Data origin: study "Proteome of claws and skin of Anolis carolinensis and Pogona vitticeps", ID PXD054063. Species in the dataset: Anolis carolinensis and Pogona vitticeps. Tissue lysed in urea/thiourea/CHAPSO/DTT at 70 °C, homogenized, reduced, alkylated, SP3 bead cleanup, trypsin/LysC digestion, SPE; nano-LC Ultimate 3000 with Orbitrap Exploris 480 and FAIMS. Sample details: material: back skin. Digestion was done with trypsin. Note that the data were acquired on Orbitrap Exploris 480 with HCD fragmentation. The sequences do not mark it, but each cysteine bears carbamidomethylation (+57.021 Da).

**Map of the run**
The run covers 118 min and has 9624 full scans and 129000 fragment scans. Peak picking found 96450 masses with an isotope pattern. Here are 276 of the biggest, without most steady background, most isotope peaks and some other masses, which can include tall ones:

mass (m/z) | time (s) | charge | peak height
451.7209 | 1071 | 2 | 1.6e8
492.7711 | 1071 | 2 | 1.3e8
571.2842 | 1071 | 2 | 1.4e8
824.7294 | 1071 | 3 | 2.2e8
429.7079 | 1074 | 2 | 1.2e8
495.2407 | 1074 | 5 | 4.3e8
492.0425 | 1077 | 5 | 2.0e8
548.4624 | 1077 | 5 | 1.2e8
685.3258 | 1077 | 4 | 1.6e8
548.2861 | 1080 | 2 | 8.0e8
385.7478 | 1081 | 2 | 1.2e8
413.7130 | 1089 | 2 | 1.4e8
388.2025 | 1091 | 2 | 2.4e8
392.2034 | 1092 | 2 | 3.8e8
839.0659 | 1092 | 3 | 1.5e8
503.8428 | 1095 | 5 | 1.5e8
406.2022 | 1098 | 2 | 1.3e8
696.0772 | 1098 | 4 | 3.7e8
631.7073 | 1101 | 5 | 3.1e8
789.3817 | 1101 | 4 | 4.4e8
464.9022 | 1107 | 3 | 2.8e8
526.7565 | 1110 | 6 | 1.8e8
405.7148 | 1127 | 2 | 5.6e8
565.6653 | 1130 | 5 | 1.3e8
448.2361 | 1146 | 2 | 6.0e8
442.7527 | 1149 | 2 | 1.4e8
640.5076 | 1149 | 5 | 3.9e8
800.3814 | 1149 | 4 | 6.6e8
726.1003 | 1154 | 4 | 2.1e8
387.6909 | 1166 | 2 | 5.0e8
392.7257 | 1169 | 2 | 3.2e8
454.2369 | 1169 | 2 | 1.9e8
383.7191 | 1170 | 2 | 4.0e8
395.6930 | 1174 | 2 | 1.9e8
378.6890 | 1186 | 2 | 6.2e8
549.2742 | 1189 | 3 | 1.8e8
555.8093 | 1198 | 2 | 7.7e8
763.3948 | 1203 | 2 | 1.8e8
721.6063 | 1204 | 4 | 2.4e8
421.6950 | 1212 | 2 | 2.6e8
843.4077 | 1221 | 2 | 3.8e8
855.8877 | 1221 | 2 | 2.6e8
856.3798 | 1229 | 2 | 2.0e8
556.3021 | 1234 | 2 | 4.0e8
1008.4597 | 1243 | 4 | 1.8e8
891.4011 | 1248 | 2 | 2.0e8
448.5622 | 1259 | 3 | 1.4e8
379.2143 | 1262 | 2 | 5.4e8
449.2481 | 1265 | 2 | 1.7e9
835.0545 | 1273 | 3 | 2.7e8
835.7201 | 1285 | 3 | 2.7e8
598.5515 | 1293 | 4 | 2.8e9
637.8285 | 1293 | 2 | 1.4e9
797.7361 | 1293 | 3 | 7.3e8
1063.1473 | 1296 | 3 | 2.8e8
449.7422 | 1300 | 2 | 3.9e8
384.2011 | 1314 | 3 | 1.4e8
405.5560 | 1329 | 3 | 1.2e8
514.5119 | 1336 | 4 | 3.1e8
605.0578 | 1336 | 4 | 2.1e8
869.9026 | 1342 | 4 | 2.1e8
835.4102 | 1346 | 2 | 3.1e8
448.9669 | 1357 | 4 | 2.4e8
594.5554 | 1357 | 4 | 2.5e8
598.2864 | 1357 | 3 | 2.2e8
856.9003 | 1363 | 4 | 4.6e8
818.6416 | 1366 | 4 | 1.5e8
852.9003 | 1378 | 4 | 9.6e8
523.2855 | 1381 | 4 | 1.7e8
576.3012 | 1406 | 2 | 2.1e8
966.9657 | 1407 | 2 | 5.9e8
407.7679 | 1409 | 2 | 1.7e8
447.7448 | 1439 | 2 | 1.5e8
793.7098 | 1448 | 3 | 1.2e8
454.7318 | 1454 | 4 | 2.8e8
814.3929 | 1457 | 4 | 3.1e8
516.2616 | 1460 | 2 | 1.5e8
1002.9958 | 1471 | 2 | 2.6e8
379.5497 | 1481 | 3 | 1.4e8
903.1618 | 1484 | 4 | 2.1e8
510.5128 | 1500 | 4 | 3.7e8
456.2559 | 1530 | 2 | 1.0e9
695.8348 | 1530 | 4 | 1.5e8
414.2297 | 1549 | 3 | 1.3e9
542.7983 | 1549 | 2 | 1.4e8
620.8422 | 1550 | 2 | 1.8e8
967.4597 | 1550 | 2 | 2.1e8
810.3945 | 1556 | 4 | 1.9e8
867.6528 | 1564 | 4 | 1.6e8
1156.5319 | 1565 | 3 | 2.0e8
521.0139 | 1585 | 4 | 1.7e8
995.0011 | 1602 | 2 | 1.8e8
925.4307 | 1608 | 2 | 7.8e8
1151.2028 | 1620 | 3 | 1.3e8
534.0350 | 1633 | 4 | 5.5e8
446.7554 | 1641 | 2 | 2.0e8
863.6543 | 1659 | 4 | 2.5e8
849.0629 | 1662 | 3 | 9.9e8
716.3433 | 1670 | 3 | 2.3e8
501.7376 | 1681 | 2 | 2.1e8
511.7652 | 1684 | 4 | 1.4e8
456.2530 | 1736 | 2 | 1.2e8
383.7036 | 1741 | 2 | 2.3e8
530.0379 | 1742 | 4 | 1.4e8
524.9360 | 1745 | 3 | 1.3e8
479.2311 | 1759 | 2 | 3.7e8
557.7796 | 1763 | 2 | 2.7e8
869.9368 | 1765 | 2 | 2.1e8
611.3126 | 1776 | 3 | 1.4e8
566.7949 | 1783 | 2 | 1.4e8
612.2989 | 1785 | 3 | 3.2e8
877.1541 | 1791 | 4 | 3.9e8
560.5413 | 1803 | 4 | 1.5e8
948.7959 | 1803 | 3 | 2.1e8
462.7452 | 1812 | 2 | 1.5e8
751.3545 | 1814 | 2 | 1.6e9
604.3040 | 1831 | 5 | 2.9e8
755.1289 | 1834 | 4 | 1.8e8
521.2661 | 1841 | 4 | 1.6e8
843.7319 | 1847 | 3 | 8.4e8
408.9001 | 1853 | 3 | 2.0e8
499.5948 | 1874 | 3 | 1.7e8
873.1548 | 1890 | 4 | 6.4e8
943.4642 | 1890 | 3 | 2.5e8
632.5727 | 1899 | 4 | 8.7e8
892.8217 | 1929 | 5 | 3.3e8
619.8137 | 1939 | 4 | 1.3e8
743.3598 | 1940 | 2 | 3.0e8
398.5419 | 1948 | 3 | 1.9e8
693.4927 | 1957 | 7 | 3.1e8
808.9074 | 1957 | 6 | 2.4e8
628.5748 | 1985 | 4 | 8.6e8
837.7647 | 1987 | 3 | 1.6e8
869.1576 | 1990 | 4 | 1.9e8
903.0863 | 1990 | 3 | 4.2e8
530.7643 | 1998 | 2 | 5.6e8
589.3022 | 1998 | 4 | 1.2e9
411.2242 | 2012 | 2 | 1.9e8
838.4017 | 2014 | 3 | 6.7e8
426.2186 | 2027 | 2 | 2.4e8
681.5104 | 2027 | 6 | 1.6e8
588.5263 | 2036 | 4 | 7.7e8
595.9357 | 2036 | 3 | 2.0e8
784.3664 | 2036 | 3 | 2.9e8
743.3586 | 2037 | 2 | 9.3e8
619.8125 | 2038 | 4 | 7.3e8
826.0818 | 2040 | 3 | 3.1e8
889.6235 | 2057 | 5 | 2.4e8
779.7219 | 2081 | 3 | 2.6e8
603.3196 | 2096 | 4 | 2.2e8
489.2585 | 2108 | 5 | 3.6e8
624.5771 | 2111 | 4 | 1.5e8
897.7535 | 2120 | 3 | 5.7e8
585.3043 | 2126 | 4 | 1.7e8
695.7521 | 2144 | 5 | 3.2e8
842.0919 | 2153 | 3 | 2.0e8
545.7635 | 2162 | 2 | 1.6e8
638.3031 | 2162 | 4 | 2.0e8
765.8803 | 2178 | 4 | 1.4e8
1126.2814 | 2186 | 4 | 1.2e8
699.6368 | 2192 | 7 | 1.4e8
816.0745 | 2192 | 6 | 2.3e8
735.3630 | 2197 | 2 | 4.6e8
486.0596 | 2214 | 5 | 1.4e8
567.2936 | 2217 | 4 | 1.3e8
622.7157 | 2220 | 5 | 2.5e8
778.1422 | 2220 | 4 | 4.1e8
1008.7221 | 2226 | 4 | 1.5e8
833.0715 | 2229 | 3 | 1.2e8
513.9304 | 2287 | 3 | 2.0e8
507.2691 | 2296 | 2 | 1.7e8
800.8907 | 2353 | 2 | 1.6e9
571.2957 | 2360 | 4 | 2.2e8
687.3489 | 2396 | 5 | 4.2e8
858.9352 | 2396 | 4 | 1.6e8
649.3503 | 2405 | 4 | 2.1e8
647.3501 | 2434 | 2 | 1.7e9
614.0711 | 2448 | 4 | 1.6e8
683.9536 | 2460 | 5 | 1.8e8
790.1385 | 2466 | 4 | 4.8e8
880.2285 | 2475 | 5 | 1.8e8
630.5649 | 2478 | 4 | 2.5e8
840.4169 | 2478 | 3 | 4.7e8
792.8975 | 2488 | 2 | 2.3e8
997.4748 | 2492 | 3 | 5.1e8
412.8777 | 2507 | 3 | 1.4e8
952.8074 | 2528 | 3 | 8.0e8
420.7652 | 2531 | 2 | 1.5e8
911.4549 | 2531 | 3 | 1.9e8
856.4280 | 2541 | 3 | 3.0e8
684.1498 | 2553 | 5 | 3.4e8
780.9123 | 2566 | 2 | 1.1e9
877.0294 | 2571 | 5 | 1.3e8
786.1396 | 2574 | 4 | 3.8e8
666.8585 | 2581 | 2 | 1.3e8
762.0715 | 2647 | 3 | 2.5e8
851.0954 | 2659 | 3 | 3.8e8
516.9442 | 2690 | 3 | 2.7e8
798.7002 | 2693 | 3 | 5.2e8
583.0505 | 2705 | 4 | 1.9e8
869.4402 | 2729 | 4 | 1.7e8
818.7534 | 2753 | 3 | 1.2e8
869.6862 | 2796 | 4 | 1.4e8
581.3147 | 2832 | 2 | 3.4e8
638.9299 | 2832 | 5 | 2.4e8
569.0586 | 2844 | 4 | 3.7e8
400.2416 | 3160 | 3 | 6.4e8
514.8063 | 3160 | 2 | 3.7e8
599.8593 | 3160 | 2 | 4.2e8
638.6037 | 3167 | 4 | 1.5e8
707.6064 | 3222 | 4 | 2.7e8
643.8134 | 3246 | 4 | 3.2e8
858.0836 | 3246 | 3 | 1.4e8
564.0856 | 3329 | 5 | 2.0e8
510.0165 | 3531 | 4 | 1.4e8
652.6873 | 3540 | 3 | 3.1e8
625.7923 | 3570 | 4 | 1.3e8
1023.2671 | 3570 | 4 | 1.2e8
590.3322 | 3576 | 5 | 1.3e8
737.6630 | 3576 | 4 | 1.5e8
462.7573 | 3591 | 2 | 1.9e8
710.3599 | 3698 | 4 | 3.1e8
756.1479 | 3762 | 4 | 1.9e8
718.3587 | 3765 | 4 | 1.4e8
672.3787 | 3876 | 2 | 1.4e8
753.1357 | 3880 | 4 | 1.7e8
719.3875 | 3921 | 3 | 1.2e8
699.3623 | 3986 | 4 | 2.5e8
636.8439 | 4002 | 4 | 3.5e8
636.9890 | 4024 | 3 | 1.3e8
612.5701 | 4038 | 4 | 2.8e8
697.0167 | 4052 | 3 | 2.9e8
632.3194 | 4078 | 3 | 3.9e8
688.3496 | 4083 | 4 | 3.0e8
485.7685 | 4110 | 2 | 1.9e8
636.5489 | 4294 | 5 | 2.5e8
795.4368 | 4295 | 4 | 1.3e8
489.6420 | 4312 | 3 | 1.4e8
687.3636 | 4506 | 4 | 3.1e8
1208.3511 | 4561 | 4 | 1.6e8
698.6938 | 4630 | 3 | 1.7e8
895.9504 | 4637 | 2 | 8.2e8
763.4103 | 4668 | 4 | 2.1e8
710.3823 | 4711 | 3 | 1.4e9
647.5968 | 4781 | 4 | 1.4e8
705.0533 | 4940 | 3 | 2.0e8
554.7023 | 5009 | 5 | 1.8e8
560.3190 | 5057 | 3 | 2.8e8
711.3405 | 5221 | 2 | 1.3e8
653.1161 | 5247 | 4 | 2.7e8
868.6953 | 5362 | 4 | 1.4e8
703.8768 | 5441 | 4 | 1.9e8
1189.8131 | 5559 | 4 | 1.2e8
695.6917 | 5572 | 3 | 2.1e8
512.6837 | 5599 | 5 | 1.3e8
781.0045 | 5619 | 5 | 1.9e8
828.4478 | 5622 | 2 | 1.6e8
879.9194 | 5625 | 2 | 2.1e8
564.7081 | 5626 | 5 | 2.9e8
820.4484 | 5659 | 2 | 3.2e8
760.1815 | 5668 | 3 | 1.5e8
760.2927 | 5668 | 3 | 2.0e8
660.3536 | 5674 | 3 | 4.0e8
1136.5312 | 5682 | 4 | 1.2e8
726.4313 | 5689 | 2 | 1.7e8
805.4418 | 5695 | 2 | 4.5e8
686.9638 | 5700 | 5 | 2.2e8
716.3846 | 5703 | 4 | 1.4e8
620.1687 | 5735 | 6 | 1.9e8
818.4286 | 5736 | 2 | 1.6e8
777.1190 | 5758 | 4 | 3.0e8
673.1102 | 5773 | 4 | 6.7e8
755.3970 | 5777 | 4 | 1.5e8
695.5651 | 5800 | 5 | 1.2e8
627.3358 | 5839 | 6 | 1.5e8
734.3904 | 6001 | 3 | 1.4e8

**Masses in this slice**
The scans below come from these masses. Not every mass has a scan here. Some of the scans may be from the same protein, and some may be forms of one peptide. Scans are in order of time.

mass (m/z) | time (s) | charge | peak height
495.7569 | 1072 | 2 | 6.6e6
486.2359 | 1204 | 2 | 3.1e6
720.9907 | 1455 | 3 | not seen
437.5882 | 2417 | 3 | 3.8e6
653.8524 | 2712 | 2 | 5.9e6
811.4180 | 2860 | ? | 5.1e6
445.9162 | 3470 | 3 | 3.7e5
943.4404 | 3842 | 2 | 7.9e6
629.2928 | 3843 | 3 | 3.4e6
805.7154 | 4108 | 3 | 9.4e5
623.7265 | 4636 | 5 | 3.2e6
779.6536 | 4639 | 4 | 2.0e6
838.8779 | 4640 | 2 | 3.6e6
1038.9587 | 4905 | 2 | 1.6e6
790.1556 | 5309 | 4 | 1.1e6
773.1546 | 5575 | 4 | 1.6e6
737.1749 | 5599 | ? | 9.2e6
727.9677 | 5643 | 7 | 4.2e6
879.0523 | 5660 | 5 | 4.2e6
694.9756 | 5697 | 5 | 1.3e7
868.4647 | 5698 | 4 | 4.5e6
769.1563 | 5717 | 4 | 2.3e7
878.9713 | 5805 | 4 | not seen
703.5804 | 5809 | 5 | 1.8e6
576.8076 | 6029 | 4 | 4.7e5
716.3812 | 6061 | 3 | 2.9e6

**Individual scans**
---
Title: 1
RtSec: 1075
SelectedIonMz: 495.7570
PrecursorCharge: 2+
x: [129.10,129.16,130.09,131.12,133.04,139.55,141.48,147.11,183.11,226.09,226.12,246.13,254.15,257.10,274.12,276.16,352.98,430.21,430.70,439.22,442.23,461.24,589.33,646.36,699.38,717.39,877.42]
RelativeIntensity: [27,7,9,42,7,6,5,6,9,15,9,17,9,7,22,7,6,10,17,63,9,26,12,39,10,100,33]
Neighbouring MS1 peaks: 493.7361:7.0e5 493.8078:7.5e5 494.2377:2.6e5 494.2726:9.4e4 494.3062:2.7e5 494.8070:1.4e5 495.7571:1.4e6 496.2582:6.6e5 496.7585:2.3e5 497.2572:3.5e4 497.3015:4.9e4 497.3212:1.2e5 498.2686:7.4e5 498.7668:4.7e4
What each peak is: 147.11: y1+ | 276.16: y2+ | 461.24: y4+ | 589.33: y5+ | 717.39: y7+ | 877.42: y8+ | 439.22: y8++ | 274.12: b2+ | 129.10: y1-H2O+ | 130.09: y1-NH3+ | 699.38: y7-H2O+ | 430.21: y8-H2O++ | 430.70: y8-NH3++ | 246.13: a2+ | 133.04: Imm-C(cam)
ID: LCAGKGQEK, firm, 99%

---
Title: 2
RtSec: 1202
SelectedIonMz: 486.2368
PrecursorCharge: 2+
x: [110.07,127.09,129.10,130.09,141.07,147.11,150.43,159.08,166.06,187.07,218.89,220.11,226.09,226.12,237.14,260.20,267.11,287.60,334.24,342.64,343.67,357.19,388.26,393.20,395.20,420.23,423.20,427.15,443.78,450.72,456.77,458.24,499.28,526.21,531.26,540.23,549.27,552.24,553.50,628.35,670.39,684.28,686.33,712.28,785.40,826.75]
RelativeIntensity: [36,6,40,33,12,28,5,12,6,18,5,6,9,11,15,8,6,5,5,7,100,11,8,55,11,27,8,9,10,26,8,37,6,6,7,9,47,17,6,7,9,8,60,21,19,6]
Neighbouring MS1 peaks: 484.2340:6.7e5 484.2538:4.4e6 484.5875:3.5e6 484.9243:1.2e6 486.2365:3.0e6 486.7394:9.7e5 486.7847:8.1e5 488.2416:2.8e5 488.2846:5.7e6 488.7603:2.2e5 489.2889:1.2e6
What each peak is: 147.11: y1+ | 260.20: y2+ | 420.23: y3+ | 549.27: y4+ | 686.33: y5+ | 343.67: y5++ | 785.40: y6+ | 393.20: y6++ | 450.72: y7++ | 187.07: b2+ | 423.20: b4+ | 552.24: b5+ | 712.28: b6+ | 129.10: y1-H2O+ | 130.09: y1-NH3+ | 531.26: y4-H2O+ | 159.08: a2+ | 395.20: a4+ | 684.28: a6+ | 237.14: internal VH | 267.11: internal HE | 526.21: internal VHEC | 540.23: internal HECI | 110.07: Imm-H
ID: ADVHECIK, firm, 99%

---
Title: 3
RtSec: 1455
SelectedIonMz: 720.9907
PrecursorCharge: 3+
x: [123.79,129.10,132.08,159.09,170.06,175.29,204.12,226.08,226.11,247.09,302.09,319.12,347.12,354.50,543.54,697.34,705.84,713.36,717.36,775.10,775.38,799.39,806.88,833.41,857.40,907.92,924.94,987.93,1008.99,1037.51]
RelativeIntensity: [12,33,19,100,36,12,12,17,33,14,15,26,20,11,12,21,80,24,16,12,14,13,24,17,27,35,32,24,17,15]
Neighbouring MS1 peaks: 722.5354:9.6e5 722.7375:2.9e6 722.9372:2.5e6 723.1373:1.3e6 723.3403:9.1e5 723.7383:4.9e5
What each peak is: 799.39: y6+ | 705.84: y11++ | 806.88: y13++ | 857.40: y14++ | 907.92: y15++ | 987.93: y16++ | 347.12: b2+ | 129.10: y1-H2O+ | 697.34: y11-NH3++ | 319.12: a2+ | 159.09: Imm-W
ID: WCTTSDPEQEKCHNLQK, good, 90%

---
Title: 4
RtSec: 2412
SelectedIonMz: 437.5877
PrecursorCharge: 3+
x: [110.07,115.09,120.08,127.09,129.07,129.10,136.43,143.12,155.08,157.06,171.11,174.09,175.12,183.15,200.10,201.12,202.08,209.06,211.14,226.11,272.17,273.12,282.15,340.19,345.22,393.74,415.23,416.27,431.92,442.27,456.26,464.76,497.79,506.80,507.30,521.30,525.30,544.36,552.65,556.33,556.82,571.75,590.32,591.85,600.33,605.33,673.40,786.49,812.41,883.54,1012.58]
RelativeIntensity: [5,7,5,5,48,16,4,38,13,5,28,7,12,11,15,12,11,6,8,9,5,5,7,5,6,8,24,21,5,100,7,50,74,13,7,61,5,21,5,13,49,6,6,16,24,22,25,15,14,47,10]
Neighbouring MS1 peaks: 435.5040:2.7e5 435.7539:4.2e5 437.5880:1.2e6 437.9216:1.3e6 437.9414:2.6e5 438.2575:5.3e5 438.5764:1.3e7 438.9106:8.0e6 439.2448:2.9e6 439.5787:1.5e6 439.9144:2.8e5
What each peak is: 175.12: y1+ | 345.22: y3+ | 416.27: y4+ | 544.36: y5+ | 673.40: y6+ | 786.49: y7+ | 393.74: y7++ | 883.54: y8+ | 442.27: y8++ | 1012.58: y9+ | 506.80: y9++ | 556.33: y10++ | 591.85: y11++ | 129.07: b2+ | 200.10: b3+ | 497.79: y9-H2O++ | 431.92: precursor-NH3+++ | 143.12: internal AV-CO | 171.11: internal AV | 183.15: internal PL-CO | 211.14: internal PL | 340.19: internal EPL
ID: GAAVEPLEKAVAR, firm, 99%

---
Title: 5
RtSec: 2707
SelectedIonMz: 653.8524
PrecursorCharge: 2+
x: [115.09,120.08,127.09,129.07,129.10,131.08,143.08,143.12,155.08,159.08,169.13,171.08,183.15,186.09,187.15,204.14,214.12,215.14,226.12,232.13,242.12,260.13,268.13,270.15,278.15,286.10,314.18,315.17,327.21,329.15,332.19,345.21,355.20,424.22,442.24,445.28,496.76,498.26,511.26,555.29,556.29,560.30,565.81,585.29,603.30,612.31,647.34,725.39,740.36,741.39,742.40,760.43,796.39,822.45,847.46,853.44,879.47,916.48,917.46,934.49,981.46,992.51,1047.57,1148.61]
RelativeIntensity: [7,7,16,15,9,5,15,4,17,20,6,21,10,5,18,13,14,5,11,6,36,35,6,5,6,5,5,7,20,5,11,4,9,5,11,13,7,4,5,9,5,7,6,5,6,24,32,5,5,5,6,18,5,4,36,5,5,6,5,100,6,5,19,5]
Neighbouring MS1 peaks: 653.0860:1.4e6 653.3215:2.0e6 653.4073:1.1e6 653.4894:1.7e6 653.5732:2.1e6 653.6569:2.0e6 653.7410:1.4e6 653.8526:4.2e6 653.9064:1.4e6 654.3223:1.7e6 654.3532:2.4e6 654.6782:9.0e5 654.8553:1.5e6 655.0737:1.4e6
What each peak is: 204.14: y2+ | 332.19: y3+ | 445.28: y4+ | 560.30: y5+ | 647.34: y6+ | 760.43: y7+ | 847.46: y8+ | 934.49: y9+ | 1047.57: y10+ | 159.08: b2+ | 260.13: b3+ | 129.10: y1-H2O+ | 314.18: y3-H2O+ | 315.17: y3-NH3+ | 916.48: y9-H2O+ | 917.46: y9-NH3+ | 565.81: y11-H2O++ | 242.12: b3-H2O+ | 355.20: b4-H2O+ | 131.08: a2+ | 232.13: a3+ | 186.09: internal QG | 187.15: internal TI-CO | 215.14: internal TI
ID: TGTISSISDLQGK, firm, 99%

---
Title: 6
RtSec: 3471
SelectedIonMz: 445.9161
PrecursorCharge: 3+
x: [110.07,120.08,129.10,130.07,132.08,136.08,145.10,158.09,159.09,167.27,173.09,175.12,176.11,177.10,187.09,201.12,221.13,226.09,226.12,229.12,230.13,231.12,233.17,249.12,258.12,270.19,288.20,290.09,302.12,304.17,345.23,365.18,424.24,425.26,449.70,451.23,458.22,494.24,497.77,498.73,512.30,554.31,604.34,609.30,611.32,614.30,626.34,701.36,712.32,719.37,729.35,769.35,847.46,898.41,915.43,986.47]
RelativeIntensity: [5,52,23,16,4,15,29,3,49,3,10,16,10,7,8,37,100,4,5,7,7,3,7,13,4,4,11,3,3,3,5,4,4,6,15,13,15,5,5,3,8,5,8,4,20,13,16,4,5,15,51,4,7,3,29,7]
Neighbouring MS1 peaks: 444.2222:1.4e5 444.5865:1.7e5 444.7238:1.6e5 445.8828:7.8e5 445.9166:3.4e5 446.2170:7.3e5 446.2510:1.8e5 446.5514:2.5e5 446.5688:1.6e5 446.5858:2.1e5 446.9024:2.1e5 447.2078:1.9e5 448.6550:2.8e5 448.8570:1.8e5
What each peak is: 175.12: y1+ | 288.20: y2+ | 345.23: y3+ | 604.34: y6+ | 719.37: y7+ | 847.46: y8+ | 424.24: y8++ | 497.77: y9++ | 554.31: y10++ | 229.12: b2+ | 158.09: y1-NH3+ | 270.19: y2-H2O+ | 701.36: y7-H2O+ | 201.12: a2+ | 120.08: Imm-F
ID: DLLFKDSATGLR, firm, 99%

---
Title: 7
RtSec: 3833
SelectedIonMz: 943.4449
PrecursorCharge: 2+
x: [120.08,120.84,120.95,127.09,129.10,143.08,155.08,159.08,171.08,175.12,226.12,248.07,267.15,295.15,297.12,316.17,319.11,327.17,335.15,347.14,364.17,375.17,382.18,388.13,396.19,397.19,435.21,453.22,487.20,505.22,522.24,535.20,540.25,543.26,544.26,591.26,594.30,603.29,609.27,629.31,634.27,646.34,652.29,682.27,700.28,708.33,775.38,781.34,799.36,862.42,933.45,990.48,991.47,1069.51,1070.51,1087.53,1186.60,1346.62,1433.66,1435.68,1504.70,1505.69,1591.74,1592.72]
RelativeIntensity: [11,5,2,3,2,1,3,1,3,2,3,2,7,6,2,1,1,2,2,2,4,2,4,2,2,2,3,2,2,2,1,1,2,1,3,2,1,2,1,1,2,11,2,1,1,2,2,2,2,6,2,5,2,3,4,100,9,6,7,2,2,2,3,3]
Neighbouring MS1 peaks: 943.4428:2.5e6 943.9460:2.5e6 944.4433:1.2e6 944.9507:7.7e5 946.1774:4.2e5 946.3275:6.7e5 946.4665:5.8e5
What each peak is: 175.12: y1+ | 335.15: y2+ | 646.34: y5+ | 775.38: y6+ | 862.42: y7+ | 933.45: y8+ | 990.48: y9+ | 1087.53: y10+ | 544.26: y10++ | 1186.60: y11+ | 1346.62: y12+ | 1433.66: y13+ | 1504.70: y14+ | 1591.74: y15+ | 295.15: b2+ | 382.18: b3+ | 453.22: b4+ | 540.25: b5+ | 700.28: b6+ | 629.31: y5-NH3+ | 1069.51: y10-H2O+ | 1070.51: y10-NH3+ | 708.33: y13-H2O++ | 364.17: b3-H2O+ | 435.21: b4-H2O+ | 522.24: b5-H2O+ | 682.27: b6-H2O+ | 781.34: b7-H2O+ | 267.15: a2+ | 127.09: internal PG-CO | 155.08: internal PG | 159.08: internal SA | 248.07: internal SC | 319.11: internal ASC | 347.14: internal SCV | 120.08: Imm-F
ID: FFSASCVPGASEPTLCR, good, 90%

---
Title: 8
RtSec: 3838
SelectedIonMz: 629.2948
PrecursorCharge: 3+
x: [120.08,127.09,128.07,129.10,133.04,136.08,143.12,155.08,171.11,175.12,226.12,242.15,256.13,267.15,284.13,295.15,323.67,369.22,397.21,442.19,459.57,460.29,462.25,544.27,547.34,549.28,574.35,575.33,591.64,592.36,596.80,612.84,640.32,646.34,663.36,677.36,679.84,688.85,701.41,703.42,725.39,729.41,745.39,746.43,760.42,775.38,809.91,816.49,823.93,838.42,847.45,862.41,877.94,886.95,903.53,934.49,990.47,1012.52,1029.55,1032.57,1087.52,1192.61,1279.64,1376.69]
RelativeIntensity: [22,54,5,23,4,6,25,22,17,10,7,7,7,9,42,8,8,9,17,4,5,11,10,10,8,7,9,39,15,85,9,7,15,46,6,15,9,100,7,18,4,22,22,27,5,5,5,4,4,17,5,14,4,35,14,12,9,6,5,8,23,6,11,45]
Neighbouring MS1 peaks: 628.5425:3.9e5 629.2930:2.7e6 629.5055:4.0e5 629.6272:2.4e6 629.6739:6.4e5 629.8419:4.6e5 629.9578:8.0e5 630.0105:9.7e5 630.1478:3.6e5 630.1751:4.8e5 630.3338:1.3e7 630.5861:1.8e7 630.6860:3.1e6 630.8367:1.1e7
Same neutral mass as scan 7, at another charge and at about the same time. The peaks in common include that scan's b2+, y1+, y5+, y6+, y7+, y9+, y10+ and y10++.
What each peak is: 175.12: y1+ | 549.28: y4+ | 646.34: y5+ | 323.67: y5++ | 775.38: y6+ | 862.41: y7+ | 990.47: y9+ | 1087.52: y10+ | 544.27: y10++ | 295.15: b2+ | 267.15: a2+ | 120.08: Imm-F | 133.04: Imm-C(cam)
ID: FFSASCVPGASEPTLCR, firm, 99%

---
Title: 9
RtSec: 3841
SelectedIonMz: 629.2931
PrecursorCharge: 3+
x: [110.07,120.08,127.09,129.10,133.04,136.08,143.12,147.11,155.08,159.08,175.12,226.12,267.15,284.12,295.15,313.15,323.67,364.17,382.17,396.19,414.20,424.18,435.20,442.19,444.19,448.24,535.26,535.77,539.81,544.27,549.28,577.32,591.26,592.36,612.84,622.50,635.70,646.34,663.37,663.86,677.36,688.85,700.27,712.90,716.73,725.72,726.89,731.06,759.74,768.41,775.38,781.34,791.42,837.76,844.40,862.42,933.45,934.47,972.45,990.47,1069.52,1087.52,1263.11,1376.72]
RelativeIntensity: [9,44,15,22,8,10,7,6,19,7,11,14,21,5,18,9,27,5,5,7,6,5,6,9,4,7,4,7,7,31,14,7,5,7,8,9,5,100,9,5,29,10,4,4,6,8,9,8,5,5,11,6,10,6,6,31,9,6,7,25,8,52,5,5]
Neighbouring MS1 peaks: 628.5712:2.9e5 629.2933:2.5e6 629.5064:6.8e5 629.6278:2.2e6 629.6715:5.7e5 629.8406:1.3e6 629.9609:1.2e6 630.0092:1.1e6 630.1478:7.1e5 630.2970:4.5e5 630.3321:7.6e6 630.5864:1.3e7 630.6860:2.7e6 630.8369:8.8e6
The same precursor as scan 8 and at about the same time. Shared peaks include scan 8's y4+, y5+, y5++, y6+, y7+, y9+, y10+ and y10++.
What each peak is: 175.12: y1+ | 448.24: y3+ | 549.28: y4+ | 646.34: y5+ | 323.67: y5++ | 775.38: y6+ | 862.42: y7+ | 933.45: y8+ | 990.47: y9+ | 1087.52: y10+ | 544.27: y10++ | 295.15: b2+ | 382.17: b3+ | 700.27: b6+ | 844.40: y7-H2O+ | 972.45: y9-H2O+ | 1069.52: y10-H2O+ | 535.26: y10-H2O++ | 364.17: b3-H2O+ | 435.20: b4-H2O+ | 781.34: b7-H2O+ | 267.15: a2+ | 127.09: internal PG-CO | 155.08: internal PG | 159.08: internal SA | 226.12: internal PGA | 313.15: internal PGAS | 442.19: internal PGASE | 120.08: Imm-F | 133.04: Imm-C(cam)
ID: FFSASCVPGASEPTLCR, firm, 99%

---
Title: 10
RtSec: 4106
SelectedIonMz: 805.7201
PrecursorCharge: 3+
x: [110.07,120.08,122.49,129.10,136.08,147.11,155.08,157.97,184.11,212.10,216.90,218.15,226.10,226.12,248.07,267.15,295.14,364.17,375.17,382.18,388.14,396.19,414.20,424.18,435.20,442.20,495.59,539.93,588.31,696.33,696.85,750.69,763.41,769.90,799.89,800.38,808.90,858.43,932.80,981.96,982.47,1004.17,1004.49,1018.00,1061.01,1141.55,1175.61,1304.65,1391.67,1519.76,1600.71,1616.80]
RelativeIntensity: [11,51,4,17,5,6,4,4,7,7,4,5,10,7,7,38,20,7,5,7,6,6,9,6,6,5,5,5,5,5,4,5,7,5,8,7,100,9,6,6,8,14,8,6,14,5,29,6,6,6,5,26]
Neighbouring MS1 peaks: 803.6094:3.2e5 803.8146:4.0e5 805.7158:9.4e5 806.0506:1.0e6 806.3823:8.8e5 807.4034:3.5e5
Relative to scan 7, this peptide measures about 529.26 Da heavier. The peaks in common include scan 7's b2+ and b3+. Moved by the same mass: scan 7's y5+ to 1175.61 (y10+ here), y6+ to 1304.65 (y11+ here), y7+ to 1391.67 (y12+ here), y9+ to 1519.76 (y14+ here), y10+ to 1616.80 (y15+ here).
What each peak is: 147.11: y1+ | 435.20: y4+ | 1175.61: y10+ | 588.31: y10++ | 1304.65: y11+ | 1391.67: y12+ | 1519.76: y14+ | 1616.80: y15+ | 808.90: y15++ | 858.43: y16++ | 981.96: y18++ | 1061.01: y20++ | 295.14: b2+ | 382.18: b3+ | 129.10: y1-H2O+ | 799.89: y15-H2O++ | 800.38: y15-NH3++ | 364.17: b3-H2O+ | 982.47: b18-NH3++ | 267.15: a2+ | 155.08: internal PG | 226.12: internal PGA | 248.07: internal SC | 442.20: internal PGASE | 120.08: Imm-F
ID: FFSASCVPGASEPTLCRLCAGK, firm, 99%

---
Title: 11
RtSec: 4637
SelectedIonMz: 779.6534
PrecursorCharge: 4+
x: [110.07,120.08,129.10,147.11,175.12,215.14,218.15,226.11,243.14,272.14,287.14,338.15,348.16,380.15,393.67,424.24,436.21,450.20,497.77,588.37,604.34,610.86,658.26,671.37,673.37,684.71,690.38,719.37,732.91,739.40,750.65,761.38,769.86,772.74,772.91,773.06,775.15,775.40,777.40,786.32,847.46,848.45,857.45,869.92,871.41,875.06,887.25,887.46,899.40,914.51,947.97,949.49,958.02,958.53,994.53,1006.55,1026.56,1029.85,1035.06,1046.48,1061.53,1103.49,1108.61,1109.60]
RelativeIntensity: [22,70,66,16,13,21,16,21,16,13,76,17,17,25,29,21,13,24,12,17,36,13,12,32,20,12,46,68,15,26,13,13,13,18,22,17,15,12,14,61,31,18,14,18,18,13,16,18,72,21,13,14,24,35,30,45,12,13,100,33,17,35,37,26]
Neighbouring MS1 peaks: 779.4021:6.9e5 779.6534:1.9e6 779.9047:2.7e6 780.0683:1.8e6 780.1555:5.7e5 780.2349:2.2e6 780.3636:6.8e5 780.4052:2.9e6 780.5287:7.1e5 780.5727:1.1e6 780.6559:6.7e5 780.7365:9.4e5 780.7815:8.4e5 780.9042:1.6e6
What each peak is: 175.12: y1+ | 604.34: y6+ | 719.37: y7+ | 847.46: y8+ | 424.24: y8++ | 994.53: y9+ | 497.77: y9++ | 610.86: y11++ | 914.51: y17++ | 958.02: y18++ | 1006.55: y19++ | 671.37: y19+++ | 1035.06: y20++ | 690.38: y20+++ | 1108.61: y21++ | 739.40: y21+++ | 272.14: b2+ | 658.26: b5+ | 786.32: b6+ | 393.67: b6++ | 899.40: b7+ | 450.20: b7++ | 1046.48: b8+ | 1103.49: b9+ | 769.86: b14++ | 1026.56: y20-NH3++ | 871.41: a7+ | 775.15: precursor-NH3++++ | 110.07: Imm-H | 120.08: Imm-F | 775.40: precursor-NH3++++ iso1 | 958.53: y18++ iso1
ID: DRPECQLFGPSGGHLKDLLFKDSATGLR as its M+1 isotope, firm, 99%

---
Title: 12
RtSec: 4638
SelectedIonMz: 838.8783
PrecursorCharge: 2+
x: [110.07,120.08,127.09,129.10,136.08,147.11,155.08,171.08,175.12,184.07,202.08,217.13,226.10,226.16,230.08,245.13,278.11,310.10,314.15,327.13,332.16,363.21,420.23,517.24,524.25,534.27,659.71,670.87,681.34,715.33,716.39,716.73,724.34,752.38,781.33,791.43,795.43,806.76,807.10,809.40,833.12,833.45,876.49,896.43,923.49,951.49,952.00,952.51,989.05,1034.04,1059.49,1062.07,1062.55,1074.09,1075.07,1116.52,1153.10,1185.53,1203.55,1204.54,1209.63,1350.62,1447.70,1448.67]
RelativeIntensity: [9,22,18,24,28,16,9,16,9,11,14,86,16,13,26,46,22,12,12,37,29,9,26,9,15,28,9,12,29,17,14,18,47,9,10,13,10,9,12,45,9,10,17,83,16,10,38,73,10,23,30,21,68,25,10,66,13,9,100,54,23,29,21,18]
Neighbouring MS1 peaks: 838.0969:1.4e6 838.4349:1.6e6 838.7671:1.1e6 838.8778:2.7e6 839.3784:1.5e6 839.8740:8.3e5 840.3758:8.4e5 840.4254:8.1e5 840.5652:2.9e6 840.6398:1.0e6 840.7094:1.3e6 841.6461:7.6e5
What each peak is: 147.11: y1+ | 420.23: y3+ | 534.27: y4+ | 681.34: y5+ | 752.38: y6+ | 809.40: y7+ | 896.43: y8+ | 1059.49: y9+ | 1116.52: y10+ | 1203.55: y11+ | 1350.62: y12+ | 1447.70: y13+ | 724.34: y13++ | 230.08: b2+ | 327.13: b3+ | 781.33: b7+ | 129.10: y1-H2O+ | 517.24: y4-NH3+ | 1185.53: y11-H2O+ | 715.33: y13-H2O++ | 310.10: b3-NH3+ | 202.08: a2+ | 217.13: internal PF-CO | 245.13: internal PF | 314.15: internal PFS-H2O | 332.16: internal PFS | 120.08: Imm-F | 136.08: Imm-Y
ID: NDPFSGYSGAFNCLK, firm, 99%

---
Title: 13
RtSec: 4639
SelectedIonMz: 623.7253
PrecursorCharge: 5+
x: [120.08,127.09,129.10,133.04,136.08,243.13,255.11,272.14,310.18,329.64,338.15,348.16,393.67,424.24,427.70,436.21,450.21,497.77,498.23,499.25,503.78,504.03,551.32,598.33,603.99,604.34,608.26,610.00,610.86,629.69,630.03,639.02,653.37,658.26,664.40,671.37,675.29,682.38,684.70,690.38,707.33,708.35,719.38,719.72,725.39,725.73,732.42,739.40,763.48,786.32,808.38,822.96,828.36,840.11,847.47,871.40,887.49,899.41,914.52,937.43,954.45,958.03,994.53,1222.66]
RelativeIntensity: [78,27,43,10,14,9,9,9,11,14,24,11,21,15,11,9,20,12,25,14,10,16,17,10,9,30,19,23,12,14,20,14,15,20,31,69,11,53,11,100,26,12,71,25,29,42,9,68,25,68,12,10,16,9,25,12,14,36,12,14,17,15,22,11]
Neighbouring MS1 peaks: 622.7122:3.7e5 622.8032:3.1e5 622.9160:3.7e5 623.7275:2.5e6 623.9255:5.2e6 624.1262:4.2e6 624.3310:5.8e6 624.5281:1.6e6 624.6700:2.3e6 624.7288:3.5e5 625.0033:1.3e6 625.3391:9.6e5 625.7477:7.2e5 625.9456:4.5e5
Compared with scan 6, this peptide measures about 1778.86 Da heavier. The peaks in common include that scan's y6+, y7+, y8+, y8++ and y9++.
What each peak is: 604.34: y6+ | 719.38: y7+ | 847.47: y8+ | 424.24: y8++ | 994.53: y9+ | 497.77: y9++ | 610.86: y11++ | 732.42: y13++ | 914.52: y17++ | 610.00: y17+++ | 958.03: y18++ | 639.02: y18+++ | 671.37: y19+++ | 690.38: y20+++ | 739.40: y21+++ | 272.14: b2+ | 498.23: b4+ | 658.26: b5+ | 329.64: b5++ | 786.32: b6+ | 393.67: b6++ | 899.41: b7+ | 450.21: b7++ | 255.11: b2-NH3+ | 120.08: Imm-F | 133.04: Imm-C(cam)
ID: DRPECQLFGPSGGHLKDLLFKDSATGLR, firm, 99%

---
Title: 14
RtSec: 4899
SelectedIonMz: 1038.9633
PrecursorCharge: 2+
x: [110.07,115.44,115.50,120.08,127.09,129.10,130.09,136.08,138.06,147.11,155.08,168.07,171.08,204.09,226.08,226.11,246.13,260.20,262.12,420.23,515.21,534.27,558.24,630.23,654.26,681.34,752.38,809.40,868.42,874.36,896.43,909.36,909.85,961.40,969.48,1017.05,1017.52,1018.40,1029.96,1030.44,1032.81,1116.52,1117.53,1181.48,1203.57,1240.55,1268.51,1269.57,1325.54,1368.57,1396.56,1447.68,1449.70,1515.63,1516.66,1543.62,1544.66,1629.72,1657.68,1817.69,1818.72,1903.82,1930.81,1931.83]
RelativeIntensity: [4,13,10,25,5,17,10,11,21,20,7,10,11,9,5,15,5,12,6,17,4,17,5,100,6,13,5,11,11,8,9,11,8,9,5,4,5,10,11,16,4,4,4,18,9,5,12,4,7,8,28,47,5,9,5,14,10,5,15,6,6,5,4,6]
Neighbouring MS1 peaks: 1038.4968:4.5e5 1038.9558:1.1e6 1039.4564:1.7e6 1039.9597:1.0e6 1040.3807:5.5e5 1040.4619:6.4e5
What each peak is: 147.11: y1+ | 260.20: y2+ | 420.23: y3+ | 534.27: y4+ | 681.34: y5+ | 752.38: y6+ | 809.40: y7+ | 896.43: y8+ | 1116.52: y10+ | 1203.57: y11+ | 1447.68: y13+ | 515.21: b4+ | 630.23: b5+ | 874.36: b7+ | 961.40: b8+ | 1018.40: b9+ | 1181.48: b10+ | 1268.51: b11+ | 1325.54: b12+ | 1396.56: b13+ | 1543.62: b14+ | 1657.68: b15+ | 1817.69: b16+ | 909.36: b16++ | 1930.81: b17+ | 129.10: y1-H2O+ | 130.09: y1-NH3+ | 1544.66: y14-H2O+ | 654.26: b12-H2O++ | 1368.57: a13+ | 1515.63: a14+ | 1029.96: precursor-H2O++ | 1030.44: precursor-NH3++ | 262.12: internal FN | 120.08: Imm-F | 136.08: Imm-Y | 1117.53: y10+ iso1
ID: CTRN(-nh3)DPFSGYSGAFNCLK, tentative, 40%

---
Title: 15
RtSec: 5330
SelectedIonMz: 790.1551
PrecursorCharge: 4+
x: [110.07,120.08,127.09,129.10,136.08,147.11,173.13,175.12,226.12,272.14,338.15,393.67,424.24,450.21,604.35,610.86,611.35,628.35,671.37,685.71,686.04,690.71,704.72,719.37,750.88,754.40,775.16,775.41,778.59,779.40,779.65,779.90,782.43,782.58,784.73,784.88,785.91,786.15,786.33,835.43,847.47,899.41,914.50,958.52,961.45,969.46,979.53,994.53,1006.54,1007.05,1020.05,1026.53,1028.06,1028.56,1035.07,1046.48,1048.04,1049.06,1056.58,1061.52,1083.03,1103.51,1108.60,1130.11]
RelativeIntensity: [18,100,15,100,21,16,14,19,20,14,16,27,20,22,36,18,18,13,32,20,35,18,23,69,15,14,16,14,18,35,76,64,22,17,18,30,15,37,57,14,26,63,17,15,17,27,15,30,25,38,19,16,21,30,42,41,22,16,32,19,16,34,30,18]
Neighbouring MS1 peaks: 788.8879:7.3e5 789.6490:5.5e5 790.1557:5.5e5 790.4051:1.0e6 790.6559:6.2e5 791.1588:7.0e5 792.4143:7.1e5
What each peak is: 175.12: y1+ | 604.35: y6+ | 719.37: y7+ | 847.47: y8+ | 424.24: y8++ | 994.53: y9+ | 610.86: y11++ | 979.53: y18++ | 1028.06: y19++ | 685.71: y19+++ | 1056.58: y20++ | 704.72: y20+++ | 1130.11: y21++ | 272.14: b2+ | 786.33: b6+ | 393.67: b6++ | 899.41: b7+ | 450.21: b7++ | 1046.48: b8+ | 1103.51: b9+ | 969.46: b17++ | 1048.04: y20-NH3++ | 785.91: precursor-NH3++++ | 110.07: Imm-H | 120.08: Imm-F | 686.04: y19+++ iso1 | 1028.56: y19++ iso1
ID: DRPECQLFGPSGGHLK(carb)DLLFKDSATGLR, speculative, 35%

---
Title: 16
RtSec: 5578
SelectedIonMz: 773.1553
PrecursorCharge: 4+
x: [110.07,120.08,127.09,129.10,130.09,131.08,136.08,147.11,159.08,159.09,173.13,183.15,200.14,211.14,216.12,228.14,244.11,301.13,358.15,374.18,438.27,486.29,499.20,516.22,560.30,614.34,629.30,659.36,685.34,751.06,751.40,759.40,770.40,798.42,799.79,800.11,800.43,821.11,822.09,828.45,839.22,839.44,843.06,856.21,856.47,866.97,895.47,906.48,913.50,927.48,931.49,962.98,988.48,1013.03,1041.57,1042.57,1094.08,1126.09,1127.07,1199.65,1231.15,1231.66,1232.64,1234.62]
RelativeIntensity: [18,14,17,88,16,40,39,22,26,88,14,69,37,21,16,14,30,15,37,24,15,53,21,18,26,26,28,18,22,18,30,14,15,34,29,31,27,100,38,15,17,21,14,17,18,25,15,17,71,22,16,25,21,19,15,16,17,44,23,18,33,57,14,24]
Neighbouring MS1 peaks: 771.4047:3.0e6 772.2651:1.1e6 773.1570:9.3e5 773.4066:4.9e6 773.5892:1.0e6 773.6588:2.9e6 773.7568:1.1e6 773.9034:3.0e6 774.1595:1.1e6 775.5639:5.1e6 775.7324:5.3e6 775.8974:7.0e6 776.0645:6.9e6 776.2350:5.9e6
What each peak is: 147.11: y1+ | 486.29: y4+ | 856.47: y8+ | 913.50: y9+ | 1041.57: y10+ | 614.34: y11++ | 927.48: y16++ | 962.98: y17++ | 1126.09: y21++ | 751.06: y21+++ | 1231.15: y23++ | 821.11: y23+++ | 751.40: y28++++ | 159.08: b2+ | 516.22: b5+ | 629.30: b6+ | 839.44: b8+ | 129.10: y1-H2O+ | 130.09: y1-NH3+ | 895.47: y16-CH4SO++ | 1094.08: y21-CH4SO++ | 499.20: b5-NH3+ | 131.08: a2+ | 183.15: internal IP-CO | 200.14: internal NI-CO | 211.14: internal IP | 216.12: internal GW-CO | 228.14: internal NI | 244.11: internal GW | 301.13: internal WN | 358.15: internal GWN | 438.27: internal NIPI | 110.07: Imm-H | 159.09: Imm-W | 1042.57: y10+ iso1
ID: SAGWNIPIGGLVAHNM(ox)IDWKGAAVEPLEK, good, 90%

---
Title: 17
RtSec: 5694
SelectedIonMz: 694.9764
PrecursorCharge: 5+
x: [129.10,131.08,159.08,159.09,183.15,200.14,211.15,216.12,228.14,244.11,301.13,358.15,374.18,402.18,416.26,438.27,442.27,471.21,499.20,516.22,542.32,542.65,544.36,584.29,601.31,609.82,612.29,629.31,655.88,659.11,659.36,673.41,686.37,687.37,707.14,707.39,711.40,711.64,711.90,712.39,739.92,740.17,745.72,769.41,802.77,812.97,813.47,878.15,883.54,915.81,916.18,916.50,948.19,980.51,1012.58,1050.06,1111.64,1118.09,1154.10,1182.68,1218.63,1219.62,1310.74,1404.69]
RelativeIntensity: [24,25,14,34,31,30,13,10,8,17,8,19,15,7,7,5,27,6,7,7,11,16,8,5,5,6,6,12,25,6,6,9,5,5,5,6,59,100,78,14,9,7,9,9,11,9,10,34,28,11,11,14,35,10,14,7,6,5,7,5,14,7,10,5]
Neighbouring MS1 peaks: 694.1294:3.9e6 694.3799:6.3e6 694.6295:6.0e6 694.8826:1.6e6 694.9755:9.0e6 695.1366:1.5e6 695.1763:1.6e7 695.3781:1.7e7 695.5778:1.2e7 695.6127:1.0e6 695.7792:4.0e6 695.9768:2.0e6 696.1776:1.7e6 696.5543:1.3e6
Against scan 4, the neutral mass is about 2160.10 Da heavier. Recurring here: scan 4's y4+, y5+, y6+, y8+, y8++ and y9+.
What each peak is: 416.26: y4+ | 544.36: y5+ | 673.41: y6+ | 883.54: y8+ | 442.27: y8++ | 1012.58: y9+ | 1111.64: y10+ | 1182.68: y11+ | 1310.74: y13+ | 655.88: y13++ | 812.97: y15++ | 542.32: y15+++ | 1118.09: y20++ | 745.72: y20+++ | 769.41: y21+++ | 878.15: y25+++ | 948.19: y27+++ | 159.08: b2+ | 402.18: b4+ | 516.22: b5+ | 629.31: b6+ | 687.37: b14++ | 711.40: y14-NH3++ | 499.20: b5-NH3+ | 612.29: b6-NH3+ | 131.08: a2+ | 374.18: a4+ | 601.31: a6+ | 183.15: internal IP-CO | 200.14: internal KA | 211.15: internal IP | 228.14: internal NI | 244.11: internal GW | 301.13: internal WN | 358.15: internal GWN | 438.27: internal NIPI | 159.09: Imm-W | 542.65: y15+++ iso1 | 711.90: y14-NH3++ iso1 | 813.47: y15++ iso1
ID: SAGWNIPIGGLVAHNMIDWKGAAVEPLEKAVAR, firm, 99%

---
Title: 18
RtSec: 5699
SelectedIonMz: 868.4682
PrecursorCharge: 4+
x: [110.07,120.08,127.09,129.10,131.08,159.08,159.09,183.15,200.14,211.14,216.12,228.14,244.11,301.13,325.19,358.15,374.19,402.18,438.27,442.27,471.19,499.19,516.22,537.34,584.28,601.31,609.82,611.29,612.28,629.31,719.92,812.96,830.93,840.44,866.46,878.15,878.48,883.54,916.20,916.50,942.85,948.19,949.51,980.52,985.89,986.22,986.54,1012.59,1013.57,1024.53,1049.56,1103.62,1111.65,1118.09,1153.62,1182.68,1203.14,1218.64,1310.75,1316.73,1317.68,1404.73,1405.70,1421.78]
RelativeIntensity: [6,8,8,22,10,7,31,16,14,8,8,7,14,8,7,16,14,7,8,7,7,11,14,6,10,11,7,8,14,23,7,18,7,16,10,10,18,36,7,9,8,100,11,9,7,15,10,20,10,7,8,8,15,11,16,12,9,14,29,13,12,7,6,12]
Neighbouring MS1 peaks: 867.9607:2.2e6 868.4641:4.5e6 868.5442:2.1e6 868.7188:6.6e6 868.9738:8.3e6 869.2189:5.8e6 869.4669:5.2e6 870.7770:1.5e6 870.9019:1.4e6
Same neutral mass as scan 17, at another charge and at about the same time. Recurring here: that scan's y9+, y10+, y11+, y13+, y15++, y20++, y25+++ and y27+++.
What each peak is: 883.54: y8+ | 442.27: y8++ | 1012.59: y9+ | 1111.65: y10+ | 1182.68: y11+ | 1310.75: y13+ | 719.92: y14++ | 812.96: y15++ | 1049.56: y19++ | 1118.09: y20++ | 1153.62: y21++ | 1203.14: y22++ | 1316.73: y25++ | 878.15: y25+++ | 1421.78: y27++ | 948.19: y27+++ | 985.89: y28+++ | 159.08: b2+ | 402.18: b4+ | 516.22: b5+ | 629.31: b6+ | 866.46: b17++ | 499.19: b5-NH3+ | 611.29: b6-H2O+ | 612.28: b6-NH3+ | 131.08: a2+ | 374.19: a4+ | 601.31: a6+ | 183.15: internal IP-CO | 200.14: internal KA | 211.14: internal IP | 228.14: internal NI | 244.11: internal GW | 301.13: internal WN | 325.19: internal NIP | 358.15: internal GWN | 438.27: internal NIPI | 537.34: internal PIGGLV | 110.07: Imm-H | 159.09: Imm-W | 878.48: y25+++ iso1 | 986.22: y28+++ iso1
ID: SAGWNIPIGGLVAHNMIDWKGAAVEPLEKAVAR, firm, 99%

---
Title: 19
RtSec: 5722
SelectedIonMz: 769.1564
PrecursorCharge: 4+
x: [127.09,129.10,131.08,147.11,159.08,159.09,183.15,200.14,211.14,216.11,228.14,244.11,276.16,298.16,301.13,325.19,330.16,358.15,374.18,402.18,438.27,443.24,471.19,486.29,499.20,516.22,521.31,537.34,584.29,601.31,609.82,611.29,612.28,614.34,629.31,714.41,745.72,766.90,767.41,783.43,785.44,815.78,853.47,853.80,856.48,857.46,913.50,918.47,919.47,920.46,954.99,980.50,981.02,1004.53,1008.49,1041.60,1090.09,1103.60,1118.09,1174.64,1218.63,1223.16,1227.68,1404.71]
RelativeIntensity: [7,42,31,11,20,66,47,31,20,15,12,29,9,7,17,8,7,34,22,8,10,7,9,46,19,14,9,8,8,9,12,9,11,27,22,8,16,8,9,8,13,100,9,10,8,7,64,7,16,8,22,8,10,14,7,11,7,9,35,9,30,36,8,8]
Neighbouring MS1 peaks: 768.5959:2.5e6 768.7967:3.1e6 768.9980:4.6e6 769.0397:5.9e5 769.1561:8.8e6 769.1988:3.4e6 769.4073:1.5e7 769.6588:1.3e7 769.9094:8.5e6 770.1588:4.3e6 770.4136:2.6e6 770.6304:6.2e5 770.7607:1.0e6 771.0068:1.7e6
Compared with scan 16, this peptide measures about 16.00 Da lighter. Shared peaks include scan 16's b2+, b5+, b6+, y1+, y4+, y8+, y9+ and y11++. Moved by the same mass, divided by the ion's charge: scan 16's y16++ to 919.47, y17++ to 954.99, y21++ to 1118.09, y21+++ to 745.72, y23++ to 1223.16.
What each peak is: 147.11: y1+ | 276.16: y2+ | 486.29: y4+ | 714.41: y6+ | 785.44: y7+ | 856.48: y8+ | 913.50: y9+ | 1041.60: y10+ | 521.31: y10++ | 1227.68: y11+ | 614.34: y11++ | 919.47: y16++ | 954.99: y17++ | 1004.53: y18++ | 1118.09: y21++ | 745.72: y21+++ | 1174.64: y22++ | 783.43: y22+++ | 1223.16: y23++ | 815.78: y23+++ | 853.47: y24+++ | 159.08: b2+ | 402.18: b4+ | 516.22: b5+ | 629.31: b6+ | 129.10: y1-H2O+ | 499.20: b5-NH3+ | 611.29: b6-H2O+ | 612.28: b6-NH3+ | 857.46: b17-H2O++ | 1008.49: b19-NH3++ | 131.08: a2+ | 374.18: a4+ | 601.31: a6+ | 183.15: internal IP-CO | 200.14: internal NI-CO | 211.14: internal IP | 216.11: internal GW-CO | 228.14: internal NI | 244.11: internal GW | 301.13: internal WN | 325.19: internal NIP | 358.15: internal GWN | 438.27: internal NIPI | 443.24: internal WKGA | 537.34: internal PIGGLV | 159.09: Imm-W
ID: SAGWNIPIGGLVAHNMIDWKGAAVEPLEK, firm, 99%

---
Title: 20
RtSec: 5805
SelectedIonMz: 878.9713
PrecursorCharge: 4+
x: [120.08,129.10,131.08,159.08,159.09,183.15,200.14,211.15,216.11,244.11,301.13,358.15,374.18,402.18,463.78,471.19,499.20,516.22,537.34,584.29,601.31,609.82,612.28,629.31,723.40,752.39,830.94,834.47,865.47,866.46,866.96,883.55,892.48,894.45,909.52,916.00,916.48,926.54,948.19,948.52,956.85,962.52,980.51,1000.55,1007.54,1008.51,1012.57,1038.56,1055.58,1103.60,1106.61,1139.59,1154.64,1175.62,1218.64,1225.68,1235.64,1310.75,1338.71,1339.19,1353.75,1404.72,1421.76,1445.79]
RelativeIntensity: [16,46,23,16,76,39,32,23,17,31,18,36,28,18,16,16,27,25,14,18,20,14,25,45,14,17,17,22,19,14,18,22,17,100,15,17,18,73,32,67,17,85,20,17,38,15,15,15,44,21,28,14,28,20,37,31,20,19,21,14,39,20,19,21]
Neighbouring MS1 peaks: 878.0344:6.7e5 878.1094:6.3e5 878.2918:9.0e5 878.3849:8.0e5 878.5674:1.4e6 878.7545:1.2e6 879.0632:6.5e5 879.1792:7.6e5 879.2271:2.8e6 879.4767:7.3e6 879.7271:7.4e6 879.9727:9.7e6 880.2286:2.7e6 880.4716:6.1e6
What each peak is: none made
ID: not identified

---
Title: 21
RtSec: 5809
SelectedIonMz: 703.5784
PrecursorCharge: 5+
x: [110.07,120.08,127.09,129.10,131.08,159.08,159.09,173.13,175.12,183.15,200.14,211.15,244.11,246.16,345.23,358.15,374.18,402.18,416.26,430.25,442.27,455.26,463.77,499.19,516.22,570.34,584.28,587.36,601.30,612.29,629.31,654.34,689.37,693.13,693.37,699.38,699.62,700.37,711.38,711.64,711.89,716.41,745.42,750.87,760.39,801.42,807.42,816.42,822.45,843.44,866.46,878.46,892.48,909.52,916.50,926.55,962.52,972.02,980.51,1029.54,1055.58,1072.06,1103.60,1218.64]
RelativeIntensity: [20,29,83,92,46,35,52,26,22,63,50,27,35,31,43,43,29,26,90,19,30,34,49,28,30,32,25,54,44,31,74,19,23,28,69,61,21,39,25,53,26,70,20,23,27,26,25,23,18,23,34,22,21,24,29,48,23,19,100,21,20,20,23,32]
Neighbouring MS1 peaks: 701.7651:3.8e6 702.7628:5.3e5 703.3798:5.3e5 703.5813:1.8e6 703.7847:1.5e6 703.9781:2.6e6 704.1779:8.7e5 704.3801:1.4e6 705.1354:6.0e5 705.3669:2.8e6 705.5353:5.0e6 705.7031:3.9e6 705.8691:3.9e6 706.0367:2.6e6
What each peak is: 175.12: y1+ | 246.16: y2+ | 345.23: y3+ | 416.26: y4+ | 587.36: y5+ | 716.41: y6+ | 926.55: y8+ | 463.77: y8++ | 1055.58: y9+ | 892.48: y25+++ | 962.52: y27+++ | 159.08: b2+ | 402.18: b4+ | 516.22: b5+ | 629.31: b6+ | 866.46: b17++ | 570.34: y5-NH3+ | 699.38: y6-NH3+ | 909.52: y8-NH3+ | 455.26: y8-NH3++ | 499.19: b5-NH3+ | 1072.06: b20-H2O++ | 131.08: a2+ | 374.18: a4+ | 183.15: internal IP-CO | 211.15: internal IP | 244.11: internal GW | 358.15: internal GWN | 110.07: Imm-H | 159.09: Imm-W
ID: SAGWNIPIGGLVAHNMIDWKGAAVEPLEK(carb)AVAR, tentative, 40%

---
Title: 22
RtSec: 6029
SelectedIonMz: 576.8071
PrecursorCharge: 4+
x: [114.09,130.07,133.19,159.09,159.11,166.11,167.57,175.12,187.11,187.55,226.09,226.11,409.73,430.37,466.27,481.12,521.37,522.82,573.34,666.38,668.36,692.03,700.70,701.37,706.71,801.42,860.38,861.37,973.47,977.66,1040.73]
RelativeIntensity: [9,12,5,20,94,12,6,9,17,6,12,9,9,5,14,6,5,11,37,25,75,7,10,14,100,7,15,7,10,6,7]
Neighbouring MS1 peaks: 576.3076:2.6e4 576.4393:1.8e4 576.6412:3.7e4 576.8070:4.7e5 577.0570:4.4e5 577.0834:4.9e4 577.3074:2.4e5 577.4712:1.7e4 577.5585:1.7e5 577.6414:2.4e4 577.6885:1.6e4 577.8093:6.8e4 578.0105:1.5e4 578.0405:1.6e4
What each peak is: 175.12: y1+ | 166.11: y2++ | 573.34: y4+ | 409.73: y7++ | 466.27: y8++ | 522.82: y9++ | 666.38: y11++ | 668.36: y17+++ | 706.71: y18+++ | 187.11: b2+ | 860.38: b8+ | 973.47: b9+ | 801.42: y7-NH3+ | 159.11: a2+ | 159.09: Imm-W
ID: SVN(deam)SRADEIWTLLSSALERR, good, 90%

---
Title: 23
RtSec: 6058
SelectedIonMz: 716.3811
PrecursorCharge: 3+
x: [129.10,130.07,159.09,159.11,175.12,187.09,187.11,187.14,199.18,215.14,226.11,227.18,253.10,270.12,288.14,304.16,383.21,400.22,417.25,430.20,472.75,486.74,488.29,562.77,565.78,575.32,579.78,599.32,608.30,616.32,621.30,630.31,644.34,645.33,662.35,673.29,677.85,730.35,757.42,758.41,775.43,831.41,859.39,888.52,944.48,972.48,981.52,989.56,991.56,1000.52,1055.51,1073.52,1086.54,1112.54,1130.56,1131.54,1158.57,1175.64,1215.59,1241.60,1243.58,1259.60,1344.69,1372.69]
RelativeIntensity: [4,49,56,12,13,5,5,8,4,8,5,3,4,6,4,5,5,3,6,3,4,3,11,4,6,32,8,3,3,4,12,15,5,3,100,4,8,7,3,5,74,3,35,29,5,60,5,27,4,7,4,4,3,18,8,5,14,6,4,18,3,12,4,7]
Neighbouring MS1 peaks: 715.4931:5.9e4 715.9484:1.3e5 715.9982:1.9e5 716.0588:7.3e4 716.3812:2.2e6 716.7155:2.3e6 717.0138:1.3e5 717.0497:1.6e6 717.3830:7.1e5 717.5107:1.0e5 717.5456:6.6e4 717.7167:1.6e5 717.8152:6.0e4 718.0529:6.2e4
What each peak is: 175.12: y1+ | 304.16: y2+ | 417.25: y3+ | 488.29: y4+ | 575.32: y5+ | 662.35: y6+ | 775.43: y7+ | 888.52: y8+ | 989.56: y9+ | 1175.64: y10+ | 187.11: b2+ | 730.35: b7+ | 859.39: b8+ | 430.20: b8++ | 972.48: b9+ | 486.74: b9++ | 1158.57: b10+ | 579.78: b10++ | 1259.60: b11+ | 630.31: b11++ | 1372.69: b12+ | 400.22: y3-NH3+ | 644.34: y6-H2O+ | 757.42: y7-H2O+ | 758.41: y7-NH3+ | 1241.60: b11-H2O+ | 621.30: b11-H2O++ | 677.85: b12-H2O++ | 159.11: a2+ | 944.48: a9+ | 1130.56: a10+ | 1344.69: a12+ | 187.14: internal TL-CO | 199.18: internal LL-CO | 215.14: internal TL | 227.18: internal LL | 270.12: internal WT-H2O | 288.14: internal WT | 159.09: Imm-W
ID: SVNSRADEIWTLLSSALER, firm, 99%

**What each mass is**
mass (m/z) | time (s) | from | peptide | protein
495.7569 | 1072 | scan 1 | LCAGKGQEK | Serotransferrin (A0A6J0T3Z2)
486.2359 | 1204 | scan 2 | ADVHECIK | Serotransferrin (A0A6J0T3Z2)
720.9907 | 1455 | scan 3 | WCTTSDPEQEKCHNLQK | Serotransferrin (A0A6J0T3Z2)
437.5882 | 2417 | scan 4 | GAAVEPLEKAVAR | Serotransferrin (A0A6J0T3Z2)
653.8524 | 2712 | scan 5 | TGTISSISDLQGK | Serotransferrin (A0A6J0T3Z2)
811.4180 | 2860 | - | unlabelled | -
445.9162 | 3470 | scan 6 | DLLFKDSATGLR | Serotransferrin (A0A6J0T3Z2)
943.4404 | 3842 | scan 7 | FFSASCVPGASEPTLCR | Serotransferrin (A0A6J0T3Z2)
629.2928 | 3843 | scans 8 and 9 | FFSASCVPGASEPTLCR | Serotransferrin (A0A6J0T3Z2)
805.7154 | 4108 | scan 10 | FFSASCVPGASEPTLCRLCAGK | Serotransferrin (A0A6J0T3Z2)
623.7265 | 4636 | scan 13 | DRPECQLFGPSGGHLKDLLFKDSATGLR | Serotransferrin (A0A6J0T3Z2)
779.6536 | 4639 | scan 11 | DRPECQLFGPSGGHLKDLLFKDSATGLR as its M+1 isotope | Serotransferrin (A0A6J0T3Z2)
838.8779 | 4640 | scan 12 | NDPFSGYSGAFNCLK | Serotransferrin (A0A6J0T3Z2)
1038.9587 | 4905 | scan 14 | CTRN(-nh3)DPFSGYSGAFNCLK (only a guess) | Serotransferrin (A0A6J0T3Z2), if the peptide is right
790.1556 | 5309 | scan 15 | DRPECQLFGPSGGHLK(carb)DLLFKDSATGLR (only a guess) | Serotransferrin (A0A6J0T3Z2), if the peptide is right
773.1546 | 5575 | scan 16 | SAGWNIPIGGLVAHNM(ox)IDWKGAAVEPLEK | Serotransferrin (A0A6J0T3Z2)
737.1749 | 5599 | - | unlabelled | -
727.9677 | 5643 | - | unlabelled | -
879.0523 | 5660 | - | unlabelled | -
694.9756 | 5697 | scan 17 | SAGWNIPIGGLVAHNMIDWKGAAVEPLEKAVAR | Serotransferrin (A0A6J0T3Z2)
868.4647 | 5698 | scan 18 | SAGWNIPIGGLVAHNMIDWKGAAVEPLEKAVAR | Serotransferrin (A0A6J0T3Z2)
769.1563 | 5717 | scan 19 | SAGWNIPIGGLVAHNMIDWKGAAVEPLEK | Serotransferrin (A0A6J0T3Z2)
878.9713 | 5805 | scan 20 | unlabelled | -
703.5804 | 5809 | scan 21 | SAGWNIPIGGLVAHNMIDWKGAAVEPLEK(carb)AVAR (only a guess) | Serotransferrin (A0A6J0T3Z2), if the peptide is right
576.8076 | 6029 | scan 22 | SVN(deam)SRADEIWTLLSSALERR | Serotransferrin (A0A6J0T3Z2)
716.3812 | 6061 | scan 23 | SVNSRADEIWTLLSSALER | Serotransferrin (A0A6J0T3Z2)

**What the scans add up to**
- Scans 1, 2, 3, 4, 5, 6, 7, 8, 9, 10, 11, 12, 13, 16, 17, 18, 19, 22 and 23: 14 peptides of Serotransferrin (TF, A0A6J0T3Z2). These scans cover residues 25-41, 54-61, 115-127, 137-195, 199-213 and 270-317 of its 702 residues. Scans 14, 15 and 21 may belong here too.